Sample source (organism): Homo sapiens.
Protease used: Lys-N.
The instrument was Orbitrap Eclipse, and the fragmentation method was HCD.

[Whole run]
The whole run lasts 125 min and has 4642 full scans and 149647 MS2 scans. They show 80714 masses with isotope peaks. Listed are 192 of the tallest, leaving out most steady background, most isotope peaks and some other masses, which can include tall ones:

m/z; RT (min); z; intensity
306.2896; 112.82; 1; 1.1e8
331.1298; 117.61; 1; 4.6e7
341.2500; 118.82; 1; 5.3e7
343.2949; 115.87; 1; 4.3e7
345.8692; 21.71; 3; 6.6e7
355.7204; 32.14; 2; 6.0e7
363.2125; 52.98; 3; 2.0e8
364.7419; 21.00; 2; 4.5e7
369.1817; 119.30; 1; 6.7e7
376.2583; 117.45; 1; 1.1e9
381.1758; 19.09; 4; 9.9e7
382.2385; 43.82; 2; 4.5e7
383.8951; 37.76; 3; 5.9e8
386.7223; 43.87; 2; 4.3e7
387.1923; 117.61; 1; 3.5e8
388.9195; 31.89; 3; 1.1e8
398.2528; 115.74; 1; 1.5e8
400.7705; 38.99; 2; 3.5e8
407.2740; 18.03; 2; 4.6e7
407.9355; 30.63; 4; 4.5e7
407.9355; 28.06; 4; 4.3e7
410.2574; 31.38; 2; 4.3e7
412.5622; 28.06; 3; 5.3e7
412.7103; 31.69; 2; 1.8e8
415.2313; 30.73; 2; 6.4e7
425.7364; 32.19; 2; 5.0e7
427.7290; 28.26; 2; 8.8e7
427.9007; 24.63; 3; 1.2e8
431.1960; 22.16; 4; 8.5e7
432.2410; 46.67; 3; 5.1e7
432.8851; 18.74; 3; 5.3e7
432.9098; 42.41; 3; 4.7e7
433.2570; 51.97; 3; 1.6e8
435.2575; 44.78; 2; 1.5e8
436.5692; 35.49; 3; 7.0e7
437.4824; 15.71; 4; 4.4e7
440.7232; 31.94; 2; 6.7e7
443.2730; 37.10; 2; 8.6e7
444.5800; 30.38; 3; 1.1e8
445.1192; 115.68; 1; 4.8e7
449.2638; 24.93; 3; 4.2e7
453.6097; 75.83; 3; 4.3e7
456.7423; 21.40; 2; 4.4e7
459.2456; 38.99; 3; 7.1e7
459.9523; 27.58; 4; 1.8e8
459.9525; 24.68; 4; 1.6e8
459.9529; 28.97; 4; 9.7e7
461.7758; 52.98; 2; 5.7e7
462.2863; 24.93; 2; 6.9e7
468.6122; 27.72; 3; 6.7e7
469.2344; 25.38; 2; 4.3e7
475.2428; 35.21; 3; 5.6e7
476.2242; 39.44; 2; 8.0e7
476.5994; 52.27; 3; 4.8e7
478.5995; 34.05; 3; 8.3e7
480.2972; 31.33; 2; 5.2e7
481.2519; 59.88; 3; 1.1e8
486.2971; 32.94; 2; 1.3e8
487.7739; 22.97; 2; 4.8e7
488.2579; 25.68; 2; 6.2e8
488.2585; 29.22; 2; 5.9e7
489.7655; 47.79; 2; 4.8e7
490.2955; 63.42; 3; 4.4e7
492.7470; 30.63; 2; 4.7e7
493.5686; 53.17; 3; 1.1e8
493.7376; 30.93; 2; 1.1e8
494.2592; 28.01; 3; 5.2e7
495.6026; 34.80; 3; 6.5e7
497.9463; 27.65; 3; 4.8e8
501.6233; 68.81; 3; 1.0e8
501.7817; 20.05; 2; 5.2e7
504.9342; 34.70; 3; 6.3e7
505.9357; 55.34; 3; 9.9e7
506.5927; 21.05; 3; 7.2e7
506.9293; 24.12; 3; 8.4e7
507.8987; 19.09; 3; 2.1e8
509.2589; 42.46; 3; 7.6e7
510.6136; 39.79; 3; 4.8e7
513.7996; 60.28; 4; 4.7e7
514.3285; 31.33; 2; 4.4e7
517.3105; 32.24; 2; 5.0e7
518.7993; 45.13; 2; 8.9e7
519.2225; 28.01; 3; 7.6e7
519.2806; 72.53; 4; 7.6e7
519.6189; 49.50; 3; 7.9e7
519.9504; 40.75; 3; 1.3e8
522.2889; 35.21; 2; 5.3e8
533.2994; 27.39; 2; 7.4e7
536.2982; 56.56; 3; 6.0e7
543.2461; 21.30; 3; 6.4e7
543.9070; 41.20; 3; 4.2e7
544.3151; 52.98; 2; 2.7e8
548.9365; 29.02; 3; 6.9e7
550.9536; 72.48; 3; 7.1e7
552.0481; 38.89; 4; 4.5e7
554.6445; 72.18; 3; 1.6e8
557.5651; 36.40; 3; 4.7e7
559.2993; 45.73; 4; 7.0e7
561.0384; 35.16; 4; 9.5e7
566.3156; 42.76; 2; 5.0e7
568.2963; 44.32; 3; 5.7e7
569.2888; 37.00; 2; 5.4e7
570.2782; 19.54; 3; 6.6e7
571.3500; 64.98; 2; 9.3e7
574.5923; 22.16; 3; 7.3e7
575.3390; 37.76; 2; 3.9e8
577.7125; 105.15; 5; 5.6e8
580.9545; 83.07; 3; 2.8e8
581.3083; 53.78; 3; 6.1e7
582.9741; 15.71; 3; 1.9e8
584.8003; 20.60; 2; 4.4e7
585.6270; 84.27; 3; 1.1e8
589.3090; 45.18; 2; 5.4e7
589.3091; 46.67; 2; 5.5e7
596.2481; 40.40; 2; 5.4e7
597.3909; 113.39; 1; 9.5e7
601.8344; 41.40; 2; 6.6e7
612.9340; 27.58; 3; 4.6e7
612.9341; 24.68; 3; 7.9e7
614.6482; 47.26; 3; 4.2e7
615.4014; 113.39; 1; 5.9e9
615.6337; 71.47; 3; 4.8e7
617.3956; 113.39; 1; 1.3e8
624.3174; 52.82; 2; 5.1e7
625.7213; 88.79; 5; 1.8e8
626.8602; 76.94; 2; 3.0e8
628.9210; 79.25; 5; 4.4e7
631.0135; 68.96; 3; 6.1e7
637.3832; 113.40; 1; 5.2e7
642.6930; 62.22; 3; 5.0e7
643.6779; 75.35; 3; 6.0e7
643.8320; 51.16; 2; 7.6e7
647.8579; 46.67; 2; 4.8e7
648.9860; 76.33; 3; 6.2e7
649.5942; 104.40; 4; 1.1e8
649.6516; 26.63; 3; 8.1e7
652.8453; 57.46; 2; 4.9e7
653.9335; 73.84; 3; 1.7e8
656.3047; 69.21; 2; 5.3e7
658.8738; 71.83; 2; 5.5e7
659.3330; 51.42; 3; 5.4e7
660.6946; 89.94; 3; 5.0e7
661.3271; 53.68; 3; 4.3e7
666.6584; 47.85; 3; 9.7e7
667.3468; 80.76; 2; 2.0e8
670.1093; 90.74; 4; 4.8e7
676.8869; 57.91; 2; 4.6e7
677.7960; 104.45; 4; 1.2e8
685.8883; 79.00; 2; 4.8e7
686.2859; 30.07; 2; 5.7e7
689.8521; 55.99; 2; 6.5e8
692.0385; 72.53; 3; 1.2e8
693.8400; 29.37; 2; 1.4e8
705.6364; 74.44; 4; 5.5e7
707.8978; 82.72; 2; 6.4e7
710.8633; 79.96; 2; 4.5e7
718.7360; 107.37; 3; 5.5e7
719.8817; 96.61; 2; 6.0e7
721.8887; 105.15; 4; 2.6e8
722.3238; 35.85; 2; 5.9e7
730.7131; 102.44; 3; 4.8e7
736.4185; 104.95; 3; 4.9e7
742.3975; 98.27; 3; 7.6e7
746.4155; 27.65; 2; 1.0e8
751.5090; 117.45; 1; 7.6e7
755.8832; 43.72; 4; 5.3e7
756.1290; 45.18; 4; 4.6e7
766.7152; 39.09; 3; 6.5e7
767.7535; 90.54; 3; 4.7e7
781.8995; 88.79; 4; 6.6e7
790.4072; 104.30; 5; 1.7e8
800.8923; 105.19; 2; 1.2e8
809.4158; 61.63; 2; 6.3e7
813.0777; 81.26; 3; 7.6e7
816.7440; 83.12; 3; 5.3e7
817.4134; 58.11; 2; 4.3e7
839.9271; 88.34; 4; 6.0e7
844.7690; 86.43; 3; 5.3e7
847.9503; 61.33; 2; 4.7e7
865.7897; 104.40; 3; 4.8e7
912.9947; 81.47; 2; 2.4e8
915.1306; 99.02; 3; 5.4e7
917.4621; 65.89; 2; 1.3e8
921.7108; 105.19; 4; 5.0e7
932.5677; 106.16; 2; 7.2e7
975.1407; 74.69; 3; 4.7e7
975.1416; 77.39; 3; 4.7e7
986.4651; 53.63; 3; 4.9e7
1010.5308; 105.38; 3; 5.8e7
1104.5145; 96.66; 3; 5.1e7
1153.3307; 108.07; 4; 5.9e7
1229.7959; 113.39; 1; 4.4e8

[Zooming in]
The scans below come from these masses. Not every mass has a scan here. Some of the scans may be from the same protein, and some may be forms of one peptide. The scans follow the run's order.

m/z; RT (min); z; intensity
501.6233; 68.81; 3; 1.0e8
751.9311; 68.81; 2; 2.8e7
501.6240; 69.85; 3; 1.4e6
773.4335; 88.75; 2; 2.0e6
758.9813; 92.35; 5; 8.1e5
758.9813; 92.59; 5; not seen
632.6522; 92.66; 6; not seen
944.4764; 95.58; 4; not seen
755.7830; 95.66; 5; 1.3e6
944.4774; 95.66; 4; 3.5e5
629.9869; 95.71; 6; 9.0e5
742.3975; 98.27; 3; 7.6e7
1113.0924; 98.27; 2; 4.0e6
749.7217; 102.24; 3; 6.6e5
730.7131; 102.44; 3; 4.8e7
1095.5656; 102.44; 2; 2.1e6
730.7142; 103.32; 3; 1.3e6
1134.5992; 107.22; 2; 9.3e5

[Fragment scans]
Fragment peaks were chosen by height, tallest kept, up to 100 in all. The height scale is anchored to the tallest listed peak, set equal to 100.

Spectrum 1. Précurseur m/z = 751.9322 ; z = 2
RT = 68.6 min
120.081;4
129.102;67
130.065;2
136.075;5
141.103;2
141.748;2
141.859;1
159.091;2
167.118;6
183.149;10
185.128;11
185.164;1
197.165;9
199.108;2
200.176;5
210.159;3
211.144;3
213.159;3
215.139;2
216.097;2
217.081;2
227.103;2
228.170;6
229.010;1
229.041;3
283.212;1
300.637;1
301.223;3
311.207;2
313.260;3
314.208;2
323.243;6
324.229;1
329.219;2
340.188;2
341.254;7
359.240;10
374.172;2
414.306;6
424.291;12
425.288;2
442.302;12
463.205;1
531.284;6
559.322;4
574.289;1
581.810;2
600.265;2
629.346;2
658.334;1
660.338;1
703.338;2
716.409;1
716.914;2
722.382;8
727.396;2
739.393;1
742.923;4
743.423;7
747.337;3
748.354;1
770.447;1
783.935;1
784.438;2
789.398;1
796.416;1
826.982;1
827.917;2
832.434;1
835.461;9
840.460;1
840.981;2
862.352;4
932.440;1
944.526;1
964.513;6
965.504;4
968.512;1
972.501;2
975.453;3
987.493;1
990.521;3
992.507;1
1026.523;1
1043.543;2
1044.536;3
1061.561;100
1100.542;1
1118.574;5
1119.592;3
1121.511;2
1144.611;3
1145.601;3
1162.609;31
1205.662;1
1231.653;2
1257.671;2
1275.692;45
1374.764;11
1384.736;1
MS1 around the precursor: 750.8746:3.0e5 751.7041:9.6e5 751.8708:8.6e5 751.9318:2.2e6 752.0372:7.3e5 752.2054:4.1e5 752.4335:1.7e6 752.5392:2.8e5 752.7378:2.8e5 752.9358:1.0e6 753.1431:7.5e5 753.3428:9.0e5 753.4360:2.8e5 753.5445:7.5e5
Likeliest peptide: KVLTPELYAELRA, high
Protein: Creatine kinase B-type (CKB, P12277)
Labelled peaks: 359.240 -> y3; 559.322 -> y5; 722.382 -> y6; 835.461 -> y7; 964.513 -> y8; 1061.561 -> y9; 531.284 -> y9++; 1162.609 -> y10; 581.810 -> y10++; 1275.692 -> y11; 1374.764 -> y12; 228.170 -> b2; 341.254 -> b3; 442.302 -> b4; 1043.543 -> y9-H2O; 1044.536 -> y9-NH3; 1257.671 -> y11-H2O; 210.159 -> b2-H2O; 211.144 -> b2-NH3; 323.243 -> b3-H2O; 324.229 -> b3-NH3; 424.291 -> b4-H2O; 200.176 -> a2; 313.260 -> a3; 414.306 -> a4; 742.923 -> p-H2O++; 743.423 -> p-NH3++; 185.164 -> int(VL-CO); 199.108 -> int(TP); 213.159 -> int(VL); 215.139 -> int(LT); 227.103 -> int(PE); 314.208 -> int(VLT); 340.188 -> int(PEL); 574.289 -> int(PELYA); 136.075 -> Y immonium

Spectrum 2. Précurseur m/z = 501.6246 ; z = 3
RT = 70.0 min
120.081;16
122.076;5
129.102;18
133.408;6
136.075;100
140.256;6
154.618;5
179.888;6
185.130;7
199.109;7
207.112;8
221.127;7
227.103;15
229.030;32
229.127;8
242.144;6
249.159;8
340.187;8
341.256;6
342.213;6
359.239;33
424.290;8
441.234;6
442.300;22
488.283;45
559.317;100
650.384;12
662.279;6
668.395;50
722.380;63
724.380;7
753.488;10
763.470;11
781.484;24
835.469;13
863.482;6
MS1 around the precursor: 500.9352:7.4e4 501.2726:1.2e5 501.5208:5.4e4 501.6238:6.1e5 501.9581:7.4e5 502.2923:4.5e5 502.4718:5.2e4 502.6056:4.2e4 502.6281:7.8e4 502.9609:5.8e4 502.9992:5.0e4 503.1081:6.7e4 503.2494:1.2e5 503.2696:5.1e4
Same neutral mass as scan 1, in a different charge state. Recurring here: that scan's b3, b4, y3, y5, y6 and y7.
Likeliest peptide: KVLTPELYAELRA, high
Protein: Creatine kinase B-type (CKB, P12277)
Labelled peaks: 359.239 -> y3; 488.283 -> y4; 559.317 -> y5; 722.380 -> y6; 835.469 -> y7; 341.256 -> b3; 442.300 -> b4; 668.395 -> b6; 781.484 -> b7; 229.127 -> y2-NH3; 342.213 -> y3-NH3; 424.290 -> b4-H2O; 650.384 -> b6-H2O; 763.470 -> b7-H2O; 753.488 -> a7; 199.109 -> int(TP); 227.103 -> int(PE); 340.187 -> int(PEL); 441.234 -> int(LTPE); 136.075 -> Y immonium

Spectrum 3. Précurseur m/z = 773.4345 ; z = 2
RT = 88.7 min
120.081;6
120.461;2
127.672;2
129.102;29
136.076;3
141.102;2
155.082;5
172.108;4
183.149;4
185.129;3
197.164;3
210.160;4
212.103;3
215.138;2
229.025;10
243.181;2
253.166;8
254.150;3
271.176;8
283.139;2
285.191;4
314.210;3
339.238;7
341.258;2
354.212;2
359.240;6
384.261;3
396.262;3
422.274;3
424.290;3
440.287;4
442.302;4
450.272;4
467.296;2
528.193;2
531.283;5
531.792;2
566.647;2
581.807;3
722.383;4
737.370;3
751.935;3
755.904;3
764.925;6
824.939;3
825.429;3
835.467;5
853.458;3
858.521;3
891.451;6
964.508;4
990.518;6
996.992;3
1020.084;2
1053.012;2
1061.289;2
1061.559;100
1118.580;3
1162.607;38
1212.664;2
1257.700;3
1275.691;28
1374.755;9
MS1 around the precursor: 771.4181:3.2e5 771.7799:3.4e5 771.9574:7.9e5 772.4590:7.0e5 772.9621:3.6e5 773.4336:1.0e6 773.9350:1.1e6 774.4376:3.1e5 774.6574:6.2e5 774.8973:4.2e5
Against scan 2, the neutral mass is about 43.00 Da heavier. Shared peaks include scan 2's y3, y6 and y7. Moved by the same mass: that scan's b3 to 384.261.
Likeliest peptide: [Carbamyl]-KVLTPELYAELRA, fairly high
Protein: Creatine kinase B-type (CKB, P12277)
Labelled peaks: 359.240 -> y3; 722.383 -> y6; 835.467 -> y7; 964.508 -> y8; 1061.559 -> y9; 531.283 -> y9++; 1162.607 -> y10; 581.807 -> y10++; 1275.691 -> y11; 1374.755 -> y12; 172.108 -> b1; 271.176 -> b2; 384.261 -> b3; 253.166 -> b2-H2O; 254.150 -> b2-NH3; 467.296 -> b4-H2O; 243.181 -> a2; 764.925 -> p-NH3++; 215.138 -> int(LT); 136.076 -> Y immonium

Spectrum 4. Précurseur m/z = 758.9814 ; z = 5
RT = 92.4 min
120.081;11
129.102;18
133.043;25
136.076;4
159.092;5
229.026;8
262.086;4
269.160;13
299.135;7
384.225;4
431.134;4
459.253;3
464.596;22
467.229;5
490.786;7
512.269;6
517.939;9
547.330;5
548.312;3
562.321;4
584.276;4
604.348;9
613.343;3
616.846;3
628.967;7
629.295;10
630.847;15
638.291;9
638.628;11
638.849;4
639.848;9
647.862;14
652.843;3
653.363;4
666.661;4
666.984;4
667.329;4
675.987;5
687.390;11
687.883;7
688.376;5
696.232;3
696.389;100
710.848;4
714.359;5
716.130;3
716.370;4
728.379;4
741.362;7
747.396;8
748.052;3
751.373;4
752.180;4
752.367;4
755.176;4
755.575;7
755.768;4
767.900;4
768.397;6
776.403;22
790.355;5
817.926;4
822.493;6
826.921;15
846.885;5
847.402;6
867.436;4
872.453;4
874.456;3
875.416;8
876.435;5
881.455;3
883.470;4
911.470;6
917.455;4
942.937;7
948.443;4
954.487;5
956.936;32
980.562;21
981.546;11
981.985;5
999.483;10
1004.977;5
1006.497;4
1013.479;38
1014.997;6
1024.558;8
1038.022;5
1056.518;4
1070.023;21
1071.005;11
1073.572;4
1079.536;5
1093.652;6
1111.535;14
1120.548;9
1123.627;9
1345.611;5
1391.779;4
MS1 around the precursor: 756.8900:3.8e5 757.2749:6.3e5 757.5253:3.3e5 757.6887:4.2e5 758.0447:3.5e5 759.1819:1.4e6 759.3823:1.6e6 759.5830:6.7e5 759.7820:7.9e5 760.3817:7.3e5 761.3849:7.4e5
Likeliest peptide: KSKDYEFM[Oxidation]WNPHLGYILTC[Carbamidomethyl]PSNLGTGLRAGVHI, high
Protein: Creatine kinase B-type (CKB, P12277)
Labelled peaks: 269.160 -> y2; 822.493 -> y8; 980.562 -> y10; 490.786 -> y10++; 1093.652 -> y11; 547.330 -> y11++; 604.348 -> y12++; 647.862 -> y13++; 1391.779 -> y14; 696.389 -> y14++; 464.596 -> y14+++; 776.403 -> y15++; 517.939 -> y15+++; 826.921 -> y16++; 883.470 -> y17++; 1111.535 -> y29+++; 459.253 -> b4; 751.373 -> b6; 790.355 -> b12++; 846.885 -> b13++; 875.416 -> b14++; 956.936 -> b15++; 638.291 -> b15+++; 1013.479 -> b16++; 675.987 -> b16+++; 1070.023 -> b17++; 1120.548 -> b18++; 638.849 -> y13-H2O++; 687.390 -> y14-H2O++; 687.883 -> y14-NH3++; 767.900 -> y15-NH3++; 817.926 -> y16-H2O++; 874.456 -> y17-H2O++; 1004.977 -> b16-NH3++; 755.575 -> p-NH3^5; 262.086 -> int(TC[Carbamidomethyl]); 299.135 -> int(PSN); 120.081 -> F immonium; 133.043 -> C(cam) immonium; 136.076 -> Y immonium; 159.092 -> W immonium; 638.628 -> b15+++ isotope; 768.397 -> y15-NH3++ isotope

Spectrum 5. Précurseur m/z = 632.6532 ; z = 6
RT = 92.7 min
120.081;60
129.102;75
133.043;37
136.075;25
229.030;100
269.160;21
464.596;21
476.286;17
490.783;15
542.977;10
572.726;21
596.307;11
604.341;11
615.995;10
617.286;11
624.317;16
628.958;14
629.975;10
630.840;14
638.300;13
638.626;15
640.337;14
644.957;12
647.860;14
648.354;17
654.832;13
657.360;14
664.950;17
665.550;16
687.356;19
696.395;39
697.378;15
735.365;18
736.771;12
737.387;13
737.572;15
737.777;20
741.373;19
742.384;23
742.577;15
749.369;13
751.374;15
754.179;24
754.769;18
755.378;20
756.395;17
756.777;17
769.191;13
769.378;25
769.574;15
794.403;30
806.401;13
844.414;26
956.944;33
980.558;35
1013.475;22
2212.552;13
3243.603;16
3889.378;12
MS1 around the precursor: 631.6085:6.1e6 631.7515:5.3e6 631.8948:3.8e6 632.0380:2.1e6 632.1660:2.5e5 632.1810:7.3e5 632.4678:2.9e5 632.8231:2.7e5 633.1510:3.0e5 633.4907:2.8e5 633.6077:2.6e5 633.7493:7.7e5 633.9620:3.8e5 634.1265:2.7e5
The same neutral mass as scan 4, in a different charge state and at about the same time. The peaks in common include scan 4's b16++, y2, y10, y10++, y12++, y13++, y14++ and y14+++.
Likeliest peptide: KSKDYEFM[Oxidation]WNPHLGYILTC[Carbamidomethyl]PSNLGTGLRAGVHI, fairly high
Protein: Creatine kinase B-type (CKB, P12277)
Labelled peaks: 269.160 -> y2; 980.558 -> y10; 490.783 -> y10++; 604.341 -> y12++; 647.860 -> y13++; 696.395 -> y14++; 464.596 -> y14+++; 751.374 -> b6; 956.944 -> b15++; 638.300 -> b15+++; 1013.475 -> b16++; 120.081 -> F immonium; 133.043 -> C(cam) immonium; 136.075 -> Y immonium

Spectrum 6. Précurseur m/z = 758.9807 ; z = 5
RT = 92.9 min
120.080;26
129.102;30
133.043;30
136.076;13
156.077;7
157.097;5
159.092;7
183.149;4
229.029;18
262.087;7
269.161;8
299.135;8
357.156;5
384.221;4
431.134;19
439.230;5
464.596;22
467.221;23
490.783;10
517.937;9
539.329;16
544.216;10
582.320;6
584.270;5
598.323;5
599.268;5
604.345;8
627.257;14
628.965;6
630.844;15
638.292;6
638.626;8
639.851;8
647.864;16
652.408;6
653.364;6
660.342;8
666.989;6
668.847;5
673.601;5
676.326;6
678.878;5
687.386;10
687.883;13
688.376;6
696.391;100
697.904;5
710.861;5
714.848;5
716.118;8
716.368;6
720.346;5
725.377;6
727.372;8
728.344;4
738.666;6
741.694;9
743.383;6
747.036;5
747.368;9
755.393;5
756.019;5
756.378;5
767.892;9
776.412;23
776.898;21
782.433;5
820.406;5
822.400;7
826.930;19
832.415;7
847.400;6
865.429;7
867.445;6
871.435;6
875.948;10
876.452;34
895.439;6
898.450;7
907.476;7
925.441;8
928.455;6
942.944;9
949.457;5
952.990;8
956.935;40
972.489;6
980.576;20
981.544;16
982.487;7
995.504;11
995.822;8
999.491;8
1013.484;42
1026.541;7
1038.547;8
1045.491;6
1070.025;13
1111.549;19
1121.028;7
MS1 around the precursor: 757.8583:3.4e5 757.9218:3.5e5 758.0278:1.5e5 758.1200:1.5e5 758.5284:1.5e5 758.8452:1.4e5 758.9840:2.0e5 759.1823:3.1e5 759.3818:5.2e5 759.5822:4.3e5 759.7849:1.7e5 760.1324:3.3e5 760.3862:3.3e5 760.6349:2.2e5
The same precursor as scan 4 and at about the same time. Recurring here: scan 4's y12++, y13++, y14++, y14+++, y15++, y15+++, y16++ and y29+++.
Likeliest peptide: KSKDYEFM[Oxidation]WNPHLGYILTC[Carbamidomethyl]PSNLGTGLRAGVHI, fairly high
Protein: Creatine kinase B-type (CKB, P12277)
Labelled peaks: 269.161 -> y2; 980.576 -> y10; 490.783 -> y10++; 604.345 -> y12++; 647.864 -> y13++; 696.391 -> y14++; 464.596 -> y14+++; 776.412 -> y15++; 517.937 -> y15+++; 826.930 -> y16++; 1111.549 -> y29+++; 956.935 -> b15++; 638.292 -> b15+++; 1013.484 -> b16++; 1070.025 -> b17++; 747.368 -> b18+++; 687.386 -> y14-H2O++; 687.883 -> y14-NH3++; 767.892 -> y15-NH3++; 755.393 -> p-H2O^5; 129.102 -> int(GV-CO); 157.097 -> int(GV); 262.087 -> int(TC[Carbamidomethyl]); 299.135 -> int(PSN); 120.080 -> F immonium; 133.043 -> C(cam) immonium; 136.076 -> Y immonium; 159.092 -> W immonium; 638.626 -> b15+++ isotope

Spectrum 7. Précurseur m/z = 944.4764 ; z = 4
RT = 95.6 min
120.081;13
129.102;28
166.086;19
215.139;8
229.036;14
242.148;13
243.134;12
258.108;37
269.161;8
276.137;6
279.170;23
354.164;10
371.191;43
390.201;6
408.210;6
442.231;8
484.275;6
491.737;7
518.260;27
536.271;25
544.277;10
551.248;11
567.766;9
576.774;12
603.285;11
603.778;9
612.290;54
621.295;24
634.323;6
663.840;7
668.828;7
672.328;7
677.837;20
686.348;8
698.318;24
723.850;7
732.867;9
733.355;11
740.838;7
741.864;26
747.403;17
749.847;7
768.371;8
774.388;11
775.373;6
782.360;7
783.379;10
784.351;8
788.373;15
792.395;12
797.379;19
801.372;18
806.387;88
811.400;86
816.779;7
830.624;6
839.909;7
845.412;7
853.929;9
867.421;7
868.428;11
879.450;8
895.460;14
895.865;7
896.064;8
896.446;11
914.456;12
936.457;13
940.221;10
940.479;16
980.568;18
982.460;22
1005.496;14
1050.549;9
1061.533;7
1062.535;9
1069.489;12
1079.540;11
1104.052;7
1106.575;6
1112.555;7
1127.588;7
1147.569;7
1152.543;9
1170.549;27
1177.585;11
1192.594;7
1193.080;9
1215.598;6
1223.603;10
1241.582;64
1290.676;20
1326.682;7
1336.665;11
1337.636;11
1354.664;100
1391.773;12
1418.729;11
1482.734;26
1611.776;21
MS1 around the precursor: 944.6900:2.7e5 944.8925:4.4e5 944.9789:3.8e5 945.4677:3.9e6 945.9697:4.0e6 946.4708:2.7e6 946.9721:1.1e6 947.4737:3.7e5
Against scan 6, the neutral mass is about 15.99 Da lighter. The peaks in common include that scan's y2 and y10. Shifted by that mass, divided by the ion's charge: scan 6's b16++ to 1005.496.
Likeliest peptide: KSKDYEFMWNPHLGYILTC[Carbamidomethyl]PSNLGTGLRAGVHI, low
Protein: Creatine kinase B-type (CKB, P12277), if the peptide is right
Labelled peaks: 269.161 -> y2; 980.568 -> y10; 1391.773 -> y14; 782.360 -> b12++; 867.421 -> b14++; 1005.496 -> b16++; 1112.555 -> b18++; 442.231 -> b4-NH3; 733.355 -> b6-H2O; 1104.052 -> b18-NH3++; 940.221 -> p-NH3++++; 120.081 -> F immonium; 940.479 -> p-NH3++++ isotope
Further peaks fit a co-eluting peptide: KM[Oxidation]SSTFIGNSTAIQELF (2+, m/z 945.47): 166.086 -> y1; 276.137 -> b2; 279.170 -> y2; 536.271 -> y4; 698.318 -> b6; 868.428 -> b8; 1079.540 -> y10; 1170.549 -> b11; 1241.582 -> b12; 1482.734 -> b14; 1611.776 -> b15

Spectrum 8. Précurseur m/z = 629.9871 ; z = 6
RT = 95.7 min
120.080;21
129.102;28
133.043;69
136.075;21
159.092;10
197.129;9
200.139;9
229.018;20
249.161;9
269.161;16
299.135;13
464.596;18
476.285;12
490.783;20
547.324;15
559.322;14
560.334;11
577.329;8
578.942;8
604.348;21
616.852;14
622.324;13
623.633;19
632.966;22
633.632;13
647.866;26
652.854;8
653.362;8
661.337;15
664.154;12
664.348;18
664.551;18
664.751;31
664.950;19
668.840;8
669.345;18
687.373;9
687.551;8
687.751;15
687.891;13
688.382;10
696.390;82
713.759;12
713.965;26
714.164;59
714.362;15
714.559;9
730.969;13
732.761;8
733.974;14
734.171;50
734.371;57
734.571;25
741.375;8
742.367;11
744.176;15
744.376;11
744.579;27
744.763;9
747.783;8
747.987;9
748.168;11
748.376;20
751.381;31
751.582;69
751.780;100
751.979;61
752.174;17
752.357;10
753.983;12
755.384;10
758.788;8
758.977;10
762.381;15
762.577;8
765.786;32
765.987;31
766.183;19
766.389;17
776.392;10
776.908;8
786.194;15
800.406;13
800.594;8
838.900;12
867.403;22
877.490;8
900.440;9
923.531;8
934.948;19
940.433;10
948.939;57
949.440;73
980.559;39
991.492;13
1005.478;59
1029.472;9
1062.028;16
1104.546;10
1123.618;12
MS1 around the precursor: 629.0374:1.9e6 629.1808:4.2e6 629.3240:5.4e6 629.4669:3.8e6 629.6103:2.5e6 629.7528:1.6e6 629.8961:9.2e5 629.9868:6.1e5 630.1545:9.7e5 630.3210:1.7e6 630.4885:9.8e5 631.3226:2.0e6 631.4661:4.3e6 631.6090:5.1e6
Compared with scan 6, this peptide measures about 15.99 Da lighter. Shared peaks include scan 6's y2, y10, y10++, y12++, y13++, y14++ and y14+++. Moved by the same mass, divided by the ion's charge: scan 6's b15++ to 948.939, b15+++ to 632.966, b16++ to 1005.478, b17++ to 1062.028.
Likeliest peptide: KSKDYEFMWNPHLGYILTC[Carbamidomethyl]PSNLGTGLRAGVHI, fairly high
Protein: Creatine kinase B-type (CKB, P12277)
Labelled peaks: 269.161 -> y2; 923.531 -> y9; 980.559 -> y10; 490.783 -> y10++; 547.324 -> y11++; 604.348 -> y12++; 647.866 -> y13++; 696.390 -> y14++; 464.596 -> y14+++; 776.392 -> y15++; 622.324 -> b5; 1029.472 -> b8; 838.900 -> b13++; 867.403 -> b14++; 948.939 -> b15++; 632.966 -> b15+++; 1005.478 -> b16++; 1062.028 -> b17++; 687.373 -> y14-H2O++; 687.891 -> y14-NH3++; 940.433 -> b15-NH3++; 299.135 -> int(PSN); 120.080 -> F immonium; 133.043 -> C(cam) immonium; 136.075 -> Y immonium; 159.092 -> W immonium; 949.440 -> b15++ isotope

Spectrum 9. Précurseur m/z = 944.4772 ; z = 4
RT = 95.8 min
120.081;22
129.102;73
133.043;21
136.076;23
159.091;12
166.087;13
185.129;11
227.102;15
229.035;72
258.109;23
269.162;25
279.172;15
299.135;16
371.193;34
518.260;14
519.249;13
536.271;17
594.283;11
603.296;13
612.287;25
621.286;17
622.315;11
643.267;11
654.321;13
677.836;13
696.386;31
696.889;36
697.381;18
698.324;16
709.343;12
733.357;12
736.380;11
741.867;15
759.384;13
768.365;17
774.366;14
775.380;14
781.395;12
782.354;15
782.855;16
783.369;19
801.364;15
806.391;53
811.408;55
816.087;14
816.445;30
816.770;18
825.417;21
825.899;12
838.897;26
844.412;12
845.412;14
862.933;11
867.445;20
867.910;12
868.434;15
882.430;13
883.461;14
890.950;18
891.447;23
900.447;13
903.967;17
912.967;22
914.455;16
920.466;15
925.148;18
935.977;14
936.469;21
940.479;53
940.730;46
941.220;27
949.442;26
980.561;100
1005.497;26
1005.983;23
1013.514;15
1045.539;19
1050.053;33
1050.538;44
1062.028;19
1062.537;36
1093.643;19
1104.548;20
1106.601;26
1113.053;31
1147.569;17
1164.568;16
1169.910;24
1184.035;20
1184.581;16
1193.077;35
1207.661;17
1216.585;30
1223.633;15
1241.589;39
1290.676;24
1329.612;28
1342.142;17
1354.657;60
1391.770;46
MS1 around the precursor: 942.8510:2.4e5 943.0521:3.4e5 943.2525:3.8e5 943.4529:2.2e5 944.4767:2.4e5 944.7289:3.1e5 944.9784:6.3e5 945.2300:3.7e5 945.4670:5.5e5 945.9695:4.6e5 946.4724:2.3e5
The same neutral mass as scan 8, at another charge and at about the same time. Recurring here: scan 8's b5, b13++, b16++, b17++, y2, y10 and y14++.
Likeliest peptide: KSKDYEFMWNPHLGYILTC[Carbamidomethyl]PSNLGTGLRAGVHI, fairly high
Protein: Creatine kinase B-type (CKB, P12277)
Labelled peaks: 269.162 -> y2; 980.561 -> y10; 1093.643 -> y11; 1391.770 -> y14; 696.386 -> y14++; 883.461 -> y17++; 1050.053 -> y20++; 1106.601 -> y21++; 1223.633 -> y23++; 622.315 -> b5; 1329.612 -> b10; 782.354 -> b12++; 838.897 -> b13++; 1005.497 -> b16++; 1062.028 -> b17++; 733.357 -> b6-H2O; 1184.035 -> b19-NH3++; 299.135 -> int(PSN); 120.081 -> F immonium; 133.043 -> C(cam) immonium; 136.076 -> Y immonium; 159.091 -> W immonium; 696.889 -> y14++ isotope; 782.855 -> b12++ isotope; 1062.537 -> b17++ isotope

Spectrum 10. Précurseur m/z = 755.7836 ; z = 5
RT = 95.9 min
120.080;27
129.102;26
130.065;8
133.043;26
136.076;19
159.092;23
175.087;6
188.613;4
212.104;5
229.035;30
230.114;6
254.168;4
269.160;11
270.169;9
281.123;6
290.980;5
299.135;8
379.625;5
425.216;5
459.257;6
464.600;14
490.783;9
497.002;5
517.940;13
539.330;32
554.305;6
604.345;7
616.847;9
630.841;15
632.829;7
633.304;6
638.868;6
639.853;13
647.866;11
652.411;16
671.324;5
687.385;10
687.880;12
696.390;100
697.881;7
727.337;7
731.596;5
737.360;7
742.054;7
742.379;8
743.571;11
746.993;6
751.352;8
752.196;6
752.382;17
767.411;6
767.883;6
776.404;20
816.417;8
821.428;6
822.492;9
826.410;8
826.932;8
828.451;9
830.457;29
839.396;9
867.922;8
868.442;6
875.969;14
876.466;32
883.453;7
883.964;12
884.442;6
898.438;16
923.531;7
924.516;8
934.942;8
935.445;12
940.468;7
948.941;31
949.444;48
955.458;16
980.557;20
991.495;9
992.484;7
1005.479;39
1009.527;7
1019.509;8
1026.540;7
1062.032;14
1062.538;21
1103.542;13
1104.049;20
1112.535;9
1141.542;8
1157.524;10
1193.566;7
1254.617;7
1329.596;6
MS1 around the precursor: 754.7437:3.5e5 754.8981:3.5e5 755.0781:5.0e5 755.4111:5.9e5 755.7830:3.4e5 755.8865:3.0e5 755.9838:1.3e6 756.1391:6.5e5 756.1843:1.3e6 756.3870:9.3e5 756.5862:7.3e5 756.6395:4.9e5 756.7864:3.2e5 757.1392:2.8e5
Same neutral mass as scan 9, at another charge and at about the same time. Shared peaks include that scan's b10, b16++, b17++, y2, y10 and y14++.
Likeliest peptide: KSKDYEFMWNPHLGYILTC[Carbamidomethyl]PSNLGTGLRAGVHI, fairly high
Protein: Creatine kinase B-type (CKB, P12277)
Labelled peaks: 269.160 -> y2; 822.492 -> y8; 923.531 -> y9; 980.557 -> y10; 490.783 -> y10++; 604.345 -> y12++; 647.866 -> y13++; 696.390 -> y14++; 464.600 -> y14+++; 776.404 -> y15++; 517.940 -> y15+++; 826.932 -> y16++; 459.257 -> b4; 751.352 -> b6; 898.438 -> b7; 1329.596 -> b10; 948.941 -> b15++; 1005.479 -> b16++; 1062.032 -> b17++; 1112.535 -> b18++; 638.868 -> y13-H2O++; 687.385 -> y14-H2O++; 687.880 -> y14-NH3++; 767.411 -> y15-H2O++; 767.883 -> y15-NH3++; 1103.542 -> b18-H2O++; 1104.049 -> b18-NH3++; 752.196 -> p-H2O^5; 752.382 -> p-NH3^5; 212.104 -> int(NP); 281.123 -> int(PSN-H2O); 299.135 -> int(PSN); 120.080 -> F immonium; 133.043 -> C(cam) immonium; 136.076 -> Y immonium; 159.092 -> W immonium; 949.444 -> b15++ isotope; 1062.538 -> b17++ isotope

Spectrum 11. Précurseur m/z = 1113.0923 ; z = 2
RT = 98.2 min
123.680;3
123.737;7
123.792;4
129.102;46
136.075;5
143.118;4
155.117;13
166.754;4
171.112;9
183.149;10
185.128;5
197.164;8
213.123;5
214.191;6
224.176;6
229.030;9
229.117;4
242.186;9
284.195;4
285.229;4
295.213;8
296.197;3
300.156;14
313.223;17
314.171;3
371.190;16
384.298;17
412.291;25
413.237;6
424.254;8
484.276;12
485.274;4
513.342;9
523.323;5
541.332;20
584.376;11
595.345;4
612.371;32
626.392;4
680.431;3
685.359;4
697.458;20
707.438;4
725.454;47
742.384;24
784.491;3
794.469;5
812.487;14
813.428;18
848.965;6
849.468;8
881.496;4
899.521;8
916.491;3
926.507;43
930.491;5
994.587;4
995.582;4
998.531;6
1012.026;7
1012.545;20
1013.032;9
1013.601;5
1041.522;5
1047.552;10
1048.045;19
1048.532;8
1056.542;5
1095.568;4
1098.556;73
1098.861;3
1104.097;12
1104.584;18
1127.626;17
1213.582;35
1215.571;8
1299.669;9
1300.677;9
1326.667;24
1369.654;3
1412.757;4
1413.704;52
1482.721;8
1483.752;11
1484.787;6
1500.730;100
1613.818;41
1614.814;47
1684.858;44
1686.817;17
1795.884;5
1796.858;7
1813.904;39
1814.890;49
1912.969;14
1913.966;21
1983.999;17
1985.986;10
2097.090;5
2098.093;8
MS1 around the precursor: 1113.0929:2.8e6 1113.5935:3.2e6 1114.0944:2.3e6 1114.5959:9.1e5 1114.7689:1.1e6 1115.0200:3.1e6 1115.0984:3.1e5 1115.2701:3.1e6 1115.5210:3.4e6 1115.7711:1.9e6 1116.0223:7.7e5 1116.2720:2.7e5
Likeliest peptide: KLAVEALSSLDGDLAGRYYAL, high
Protein: Creatine kinase B-type (CKB, P12277)
Labelled peaks: 685.359 -> y5; 742.384 -> y6; 813.428 -> y7; 926.507 -> y8; 1041.522 -> y9; 1098.556 -> y10; 1213.582 -> y11; 1326.667 -> y12; 1413.704 -> y13; 1500.730 -> y14; 1613.818 -> y15; 1684.858 -> y16; 1813.904 -> y17; 1912.969 -> y18; 1983.999 -> y19; 2097.090 -> y20; 242.186 -> b2; 313.223 -> b3; 412.291 -> b4; 541.332 -> b5; 612.371 -> b6; 725.454 -> b7; 812.487 -> b8; 899.521 -> b9; 1127.626 -> b11; 1299.669 -> b13; 1412.757 -> b14; 848.965 -> b17++; 930.491 -> b18++; 1012.026 -> b19++; 1047.552 -> b20++; 185.128 -> y2-H2O; 1482.721 -> y14-H2O; 1795.884 -> y17-H2O; 1796.858 -> y17-NH3; 224.176 -> b2-H2O; 295.213 -> b3-H2O; 296.197 -> b3-NH3; 523.323 -> b5-H2O; 595.345 -> b6-NH3; 707.438 -> b7-H2O; 794.469 -> b8-H2O; 881.496 -> b9-H2O; 994.587 -> b10-H2O; 995.582 -> b10-NH3; 214.191 -> a2; 285.229 -> a3; 384.298 -> a4; 513.342 -> a5; 584.376 -> a6; 697.458 -> a7; 784.491 -> a8; 1104.097 -> p-H2O++; 1104.584 -> p-NH3++; 143.118 -> int(AV-CO); 171.112 -> int(AV); 229.117 -> int(VE); 284.195 -> int(LAV); 300.156 -> int(AVE); 314.171 -> int(EAL); 371.190 -> int(AVEA); 413.237 -> int(LAVE); 136.075 -> Y immonium; 849.468 -> b17++ isotope; 1048.045 -> b20++ isotope; 1300.677 -> b13 isotope; 1614.814 -> y15 isotope; 1913.966 -> y18 isotope; 2098.093 -> y20 isotope

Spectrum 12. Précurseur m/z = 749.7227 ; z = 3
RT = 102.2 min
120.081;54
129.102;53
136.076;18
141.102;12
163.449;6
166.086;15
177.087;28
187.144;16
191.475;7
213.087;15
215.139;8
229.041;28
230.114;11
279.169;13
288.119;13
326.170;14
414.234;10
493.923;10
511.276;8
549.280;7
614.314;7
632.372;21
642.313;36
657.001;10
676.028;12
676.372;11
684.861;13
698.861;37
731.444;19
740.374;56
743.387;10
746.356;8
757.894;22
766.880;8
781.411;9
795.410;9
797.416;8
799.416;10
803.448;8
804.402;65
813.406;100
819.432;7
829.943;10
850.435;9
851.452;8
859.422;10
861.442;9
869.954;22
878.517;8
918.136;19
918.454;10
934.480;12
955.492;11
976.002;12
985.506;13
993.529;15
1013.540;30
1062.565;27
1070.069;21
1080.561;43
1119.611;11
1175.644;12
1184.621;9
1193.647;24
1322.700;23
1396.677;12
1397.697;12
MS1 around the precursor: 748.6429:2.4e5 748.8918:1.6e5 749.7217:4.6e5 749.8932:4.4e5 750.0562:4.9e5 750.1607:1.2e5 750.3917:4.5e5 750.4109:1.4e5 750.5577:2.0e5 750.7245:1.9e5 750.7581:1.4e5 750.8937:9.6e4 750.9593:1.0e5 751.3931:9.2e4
Likeliest peptide: KE[Carbamidomethyl]VFTRFC[Carbamidomethyl]TGLTQIETLF, very low
Protein: Creatine kinase B-type (CKB, P12277), if the peptide is right
Labelled peaks: 166.086 -> y1; 279.169 -> y2; 851.452 -> y7; 414.234 -> b3; 642.313 -> b10++; 698.861 -> b11++; 813.406 -> b13++; 869.954 -> b14++; 934.480 -> b15++; 740.374 -> b12-H2O++; 804.402 -> b13-H2O++; 861.442 -> b14-NH3++; 976.002 -> b16-H2O++; 120.081 -> F immonium

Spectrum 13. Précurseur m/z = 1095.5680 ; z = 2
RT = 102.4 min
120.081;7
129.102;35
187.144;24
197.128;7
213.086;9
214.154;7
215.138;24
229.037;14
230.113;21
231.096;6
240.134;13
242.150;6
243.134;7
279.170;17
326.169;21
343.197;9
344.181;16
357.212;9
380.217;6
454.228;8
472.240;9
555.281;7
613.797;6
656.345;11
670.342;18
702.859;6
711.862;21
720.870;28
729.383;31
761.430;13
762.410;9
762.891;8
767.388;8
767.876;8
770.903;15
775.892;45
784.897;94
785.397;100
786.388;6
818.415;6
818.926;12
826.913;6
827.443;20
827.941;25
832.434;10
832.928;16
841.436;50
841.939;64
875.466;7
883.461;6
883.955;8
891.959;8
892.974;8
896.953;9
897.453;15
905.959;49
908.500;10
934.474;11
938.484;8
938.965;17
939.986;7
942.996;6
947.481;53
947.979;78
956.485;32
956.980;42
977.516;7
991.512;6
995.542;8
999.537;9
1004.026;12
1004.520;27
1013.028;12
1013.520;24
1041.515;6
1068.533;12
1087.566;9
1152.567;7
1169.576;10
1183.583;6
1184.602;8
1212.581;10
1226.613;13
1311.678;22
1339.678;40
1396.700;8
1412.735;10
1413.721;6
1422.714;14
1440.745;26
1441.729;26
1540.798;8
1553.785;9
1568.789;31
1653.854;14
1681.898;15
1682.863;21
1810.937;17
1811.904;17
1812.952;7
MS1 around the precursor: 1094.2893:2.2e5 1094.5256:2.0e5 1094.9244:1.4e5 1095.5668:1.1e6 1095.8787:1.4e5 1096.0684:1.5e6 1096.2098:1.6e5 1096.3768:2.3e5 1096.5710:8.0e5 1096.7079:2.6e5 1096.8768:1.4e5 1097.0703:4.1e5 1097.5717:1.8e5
Likeliest peptide: KEVFTRFC[Carbamidomethyl]TGLTQIETLF, high
Protein: Creatine kinase B-type (CKB, P12277)
Labelled peaks: 279.170 -> y2; 380.217 -> y3; 357.212 -> b3; 761.430 -> b6; 908.500 -> b7; 1068.533 -> b8; 1169.576 -> b9; 1226.613 -> b10; 613.797 -> b10++; 1339.678 -> b11; 670.342 -> b11++; 1440.745 -> b12; 720.870 -> b12++; 1568.789 -> b13; 784.897 -> b13++; 1681.898 -> b14; 841.436 -> b14++; 1810.937 -> b15; 905.959 -> b15++; 956.485 -> b16++; 1013.028 -> b17++; 1004.520 -> y9-NH3; 240.134 -> b2-H2O; 1152.567 -> b9-NH3; 1422.714 -> b12-H2O; 711.862 -> b12-H2O++; 775.892 -> b13-H2O++; 832.434 -> b14-H2O++; 832.928 -> b14-NH3++; 896.953 -> b15-H2O++; 897.453 -> b15-NH3++; 947.481 -> b16-H2O++; 947.979 -> b16-NH3++; 1004.026 -> b17-H2O++; 1412.735 -> a12; 1540.798 -> a13; 187.144 -> int(LT-CO); 197.128 -> int(LT-H2O); 213.086 -> int(ET-H2O); 214.154 -> int(QI-CO); 215.138 -> int(LT); 230.113 -> int(TQ); 231.096 -> int(ET); 242.150 -> int(QI); 243.134 -> int(IE); 326.169 -> int(IET-H2O); 343.197 -> int(LTQ); 344.181 -> int(IET); 472.240 -> int(TQIE); 120.081 -> F immonium; 785.397 -> b13++ isotope; 841.939 -> b14++ isotope; 956.980 -> b16++ isotope

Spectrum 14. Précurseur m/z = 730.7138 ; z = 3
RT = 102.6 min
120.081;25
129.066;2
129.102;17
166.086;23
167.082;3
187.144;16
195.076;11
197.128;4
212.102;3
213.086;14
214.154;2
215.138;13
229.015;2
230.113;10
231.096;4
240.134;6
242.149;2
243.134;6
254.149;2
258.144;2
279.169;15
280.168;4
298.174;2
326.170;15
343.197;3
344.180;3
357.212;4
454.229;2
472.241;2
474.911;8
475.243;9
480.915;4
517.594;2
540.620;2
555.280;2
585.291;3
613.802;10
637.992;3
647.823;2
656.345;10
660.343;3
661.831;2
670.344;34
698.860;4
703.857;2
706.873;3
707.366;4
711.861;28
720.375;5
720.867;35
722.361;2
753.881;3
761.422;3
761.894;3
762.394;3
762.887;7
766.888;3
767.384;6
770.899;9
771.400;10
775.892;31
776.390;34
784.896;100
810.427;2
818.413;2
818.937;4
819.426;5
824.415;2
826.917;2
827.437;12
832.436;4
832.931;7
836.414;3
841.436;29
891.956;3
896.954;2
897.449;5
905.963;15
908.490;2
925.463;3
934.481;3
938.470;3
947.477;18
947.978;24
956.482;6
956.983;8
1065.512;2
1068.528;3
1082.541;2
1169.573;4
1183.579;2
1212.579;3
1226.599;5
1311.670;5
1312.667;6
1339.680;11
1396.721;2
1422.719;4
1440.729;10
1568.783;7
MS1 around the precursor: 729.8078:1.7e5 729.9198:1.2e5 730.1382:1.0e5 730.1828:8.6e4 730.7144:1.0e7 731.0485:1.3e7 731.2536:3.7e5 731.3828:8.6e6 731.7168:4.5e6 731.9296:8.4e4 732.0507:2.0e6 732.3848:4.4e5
The same neutral mass as scan 13, at another charge and at about the same time. The peaks in common include scan 13's b12, b12++, b13, b13++, b14++, b15++, b16++ and y2.
Likeliest peptide: KEVFTRFC[Carbamidomethyl]TGLTQIETLF, high
Protein: Creatine kinase B-type (CKB, P12277)
Labelled peaks: 166.086 -> y1; 279.169 -> y2; 258.144 -> b2; 357.212 -> b3; 761.422 -> b6; 908.490 -> b7; 1068.528 -> b8; 1169.573 -> b9; 585.291 -> b9++; 1226.599 -> b10; 613.802 -> b10++; 1339.680 -> b11; 670.344 -> b11++; 1440.729 -> b12; 720.867 -> b12++; 1568.783 -> b13; 784.896 -> b13++; 841.436 -> b14++; 905.963 -> b15++; 956.482 -> b16++; 240.134 -> b2-H2O; 661.831 -> b11-NH3++; 1422.719 -> b12-H2O; 711.861 -> b12-H2O++; 775.892 -> b13-H2O++; 776.390 -> b13-NH3++; 832.436 -> b14-H2O++; 832.931 -> b14-NH3++; 896.954 -> b15-H2O++; 897.449 -> b15-NH3++; 947.477 -> b16-H2O++; 947.978 -> b16-NH3++; 187.144 -> int(LT-CO); 197.128 -> int(LT-H2O); 212.102 -> int(TQ-H2O); 213.086 -> int(ET-H2O); 214.154 -> int(QI-CO); 215.138 -> int(LT); 230.113 -> int(TQ); 231.096 -> int(ET); 242.149 -> int(QI); 243.134 -> int(IE); 326.170 -> int(IET-H2O); 343.197 -> int(LTQ); 344.180 -> int(IET); 472.241 -> int(TQIE); 120.081 -> F immonium; 956.983 -> b16++ isotope

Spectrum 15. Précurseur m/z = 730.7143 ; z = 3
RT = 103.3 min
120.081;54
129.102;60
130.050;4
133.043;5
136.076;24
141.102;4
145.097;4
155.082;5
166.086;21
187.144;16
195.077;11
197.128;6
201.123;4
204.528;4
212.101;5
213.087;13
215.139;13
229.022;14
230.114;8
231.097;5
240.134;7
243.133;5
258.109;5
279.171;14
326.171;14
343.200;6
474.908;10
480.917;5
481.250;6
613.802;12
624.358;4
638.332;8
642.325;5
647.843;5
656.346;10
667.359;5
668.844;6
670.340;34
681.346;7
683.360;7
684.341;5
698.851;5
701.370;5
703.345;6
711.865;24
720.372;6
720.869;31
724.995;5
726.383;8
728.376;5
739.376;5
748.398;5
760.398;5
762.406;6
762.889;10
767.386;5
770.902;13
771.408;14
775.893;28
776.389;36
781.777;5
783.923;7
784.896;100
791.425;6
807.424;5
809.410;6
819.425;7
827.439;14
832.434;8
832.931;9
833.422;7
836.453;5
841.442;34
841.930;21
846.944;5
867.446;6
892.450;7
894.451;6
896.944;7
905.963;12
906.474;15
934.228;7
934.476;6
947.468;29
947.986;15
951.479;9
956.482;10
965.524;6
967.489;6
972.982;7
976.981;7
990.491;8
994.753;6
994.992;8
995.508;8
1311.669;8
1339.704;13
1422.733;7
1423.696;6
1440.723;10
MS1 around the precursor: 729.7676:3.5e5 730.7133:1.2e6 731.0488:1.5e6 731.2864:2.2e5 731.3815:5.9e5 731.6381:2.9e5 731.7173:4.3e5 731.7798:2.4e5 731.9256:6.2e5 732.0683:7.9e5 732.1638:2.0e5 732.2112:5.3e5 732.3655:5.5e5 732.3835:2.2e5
Same neutral mass as scan 13, at another charge. Shared peaks include scan 13's b11++, b12, b12++, b13++, b14++, b15++, b16++ and y2.
Likeliest peptide: KEVFTRFC[Carbamidomethyl]TGLTQIETLF, fairly high
Protein: Creatine kinase B-type (CKB, P12277)
Labelled peaks: 166.086 -> y1; 279.171 -> y2; 613.802 -> b10++; 1339.704 -> b11; 670.340 -> b11++; 1440.723 -> b12; 720.869 -> b12++; 784.896 -> b13++; 841.442 -> b14++; 905.963 -> b15++; 956.482 -> b16++; 240.134 -> b2-H2O; 1422.733 -> b12-H2O; 1423.696 -> b12-NH3; 711.865 -> b12-H2O++; 775.893 -> b13-H2O++; 776.389 -> b13-NH3++; 832.434 -> b14-H2O++; 832.931 -> b14-NH3++; 896.944 -> b15-H2O++; 947.468 -> b16-H2O++; 947.986 -> b16-NH3++; 187.144 -> int(LT-CO); 197.128 -> int(LT-H2O); 212.101 -> int(TQ-H2O); 213.087 -> int(ET-H2O); 215.139 -> int(LT); 230.114 -> int(TQ); 231.097 -> int(ET); 243.133 -> int(IE); 343.200 -> int(LTQ); 120.081 -> F immonium; 133.043 -> C(cam) immonium

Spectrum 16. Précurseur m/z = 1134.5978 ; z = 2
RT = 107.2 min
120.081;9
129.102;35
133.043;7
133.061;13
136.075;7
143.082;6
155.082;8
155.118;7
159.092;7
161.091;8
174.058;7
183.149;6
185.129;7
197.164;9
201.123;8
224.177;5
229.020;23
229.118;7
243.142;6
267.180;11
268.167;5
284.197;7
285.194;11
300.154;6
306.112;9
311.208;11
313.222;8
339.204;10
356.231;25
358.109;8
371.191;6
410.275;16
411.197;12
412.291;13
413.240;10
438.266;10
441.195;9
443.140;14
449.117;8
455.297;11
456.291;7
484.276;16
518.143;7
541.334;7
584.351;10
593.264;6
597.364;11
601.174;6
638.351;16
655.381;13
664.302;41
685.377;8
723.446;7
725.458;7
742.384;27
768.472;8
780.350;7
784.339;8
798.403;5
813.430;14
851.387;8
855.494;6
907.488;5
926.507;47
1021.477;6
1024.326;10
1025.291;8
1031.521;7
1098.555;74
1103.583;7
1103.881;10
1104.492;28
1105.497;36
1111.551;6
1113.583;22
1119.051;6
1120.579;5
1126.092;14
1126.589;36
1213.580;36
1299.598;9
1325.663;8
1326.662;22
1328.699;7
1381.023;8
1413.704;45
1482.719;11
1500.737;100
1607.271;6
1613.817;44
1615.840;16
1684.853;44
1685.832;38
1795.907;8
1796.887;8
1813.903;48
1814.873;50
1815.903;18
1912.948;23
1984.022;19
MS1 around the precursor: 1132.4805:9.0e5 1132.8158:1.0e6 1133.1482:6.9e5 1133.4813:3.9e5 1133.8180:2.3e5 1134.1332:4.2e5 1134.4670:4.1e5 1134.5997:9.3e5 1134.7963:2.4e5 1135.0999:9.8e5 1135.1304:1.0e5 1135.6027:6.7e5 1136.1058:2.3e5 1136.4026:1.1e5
Against scan 11, the neutral mass is about 43.01 Da heavier. The peaks in common include scan 11's y12, y13, y14, y15, y16, y17, y18 and y19. Moved by the same mass: scan 11's b2 to 285.194, b3 to 356.231, b4 to 455.297, b5 to 584.351, b6 to 655.381.
Likeliest peptide: [Carbamyl]-KLAVEALSSLDGDLAGRYYAL, medium
Protein: Creatine kinase B-type (CKB, P12277), if the peptide is right
Labelled peaks: 685.377 -> y5; 742.384 -> y6; 813.430 -> y7; 926.507 -> y8; 1098.555 -> y10; 1213.580 -> y11; 1326.662 -> y12; 1413.704 -> y13; 1500.737 -> y14; 1613.817 -> y15; 1684.853 -> y16; 1813.903 -> y17; 1912.948 -> y18; 1984.022 -> y19; 285.194 -> b2; 356.231 -> b3; 455.297 -> b4; 584.351 -> b5; 655.381 -> b6; 768.472 -> b7; 855.494 -> b8; 185.129 -> y2-H2O; 1482.719 -> y14-H2O; 798.403 -> y15-H2O++; 1795.907 -> y17-H2O; 1796.887 -> y17-NH3; 267.180 -> b2-H2O; 268.167 -> b2-NH3; 339.204 -> b3-NH3; 438.266 -> b4-NH3; 638.351 -> b6-NH3; 1325.663 -> b13-NH3; 1126.092 -> p-NH3++; 201.123 -> int(LS); 229.118 -> int(VE); 284.197 -> int(LAV); 300.154 -> int(AVE); 371.191 -> int(AVEA); 413.240 -> int(LAVE); 136.075 -> Y immonium; 1126.589 -> p-NH3++ isotope

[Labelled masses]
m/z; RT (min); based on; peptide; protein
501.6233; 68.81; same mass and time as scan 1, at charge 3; KVLTPELYAELRA; CKB
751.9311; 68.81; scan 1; KVLTPELYAELRA; CKB
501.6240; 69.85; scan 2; KVLTPELYAELRA; CKB
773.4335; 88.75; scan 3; [Carbamyl]-KVLTPELYAELRA; CKB
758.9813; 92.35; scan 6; KSKDYEFM[Oxidation]WNPHLGYILTC[Carbamidomethyl]PSNLGTGLRAGVHI; CKB
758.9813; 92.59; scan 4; KSKDYEFM[Oxidation]WNPHLGYILTC[Carbamidomethyl]PSNLGTGLRAGVHI; CKB
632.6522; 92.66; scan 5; KSKDYEFM[Oxidation]WNPHLGYILTC[Carbamidomethyl]PSNLGTGLRAGVHI; CKB
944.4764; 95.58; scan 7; KSKDYEFMWNPHLGYILTC[Carbamidomethyl]PSNLGTGLRAGVHI (uncertain); CKB, if the peptide is right
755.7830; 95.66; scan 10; KSKDYEFMWNPHLGYILTC[Carbamidomethyl]PSNLGTGLRAGVHI; CKB
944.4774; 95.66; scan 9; KSKDYEFMWNPHLGYILTC[Carbamidomethyl]PSNLGTGLRAGVHI; CKB
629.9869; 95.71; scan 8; KSKDYEFMWNPHLGYILTC[Carbamidomethyl]PSNLGTGLRAGVHI; CKB
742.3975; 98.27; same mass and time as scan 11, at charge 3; KLAVEALSSLDGDLAGRYYAL; CKB
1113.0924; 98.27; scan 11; KLAVEALSSLDGDLAGRYYAL; CKB
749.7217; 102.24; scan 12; KE[Carbamidomethyl]VFTRFC[Carbamidomethyl]TGLTQIETLF (only a guess); CKB, if the peptide is right
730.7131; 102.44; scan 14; KEVFTRFC[Carbamidomethyl]TGLTQIETLF; CKB
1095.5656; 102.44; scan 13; KEVFTRFC[Carbamidomethyl]TGLTQIETLF; CKB
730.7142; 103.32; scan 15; KEVFTRFC[Carbamidomethyl]TGLTQIETLF; CKB
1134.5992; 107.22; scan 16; [Carbamyl]-KLAVEALSSLDGDLAGRYYAL (uncertain); CKB, if the peptide is right

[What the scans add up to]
- Scans 1, 2, 3, 4, 5, 6, 8, 9, 10, 11, 13, 14 and 15: 4 peptides of Creatine kinase B-type (CKB, P12277). These scans cover residues 32-44, 156-176 and 247-297 of its 381 residues. Scans 7, 12 and 16 may belong here too.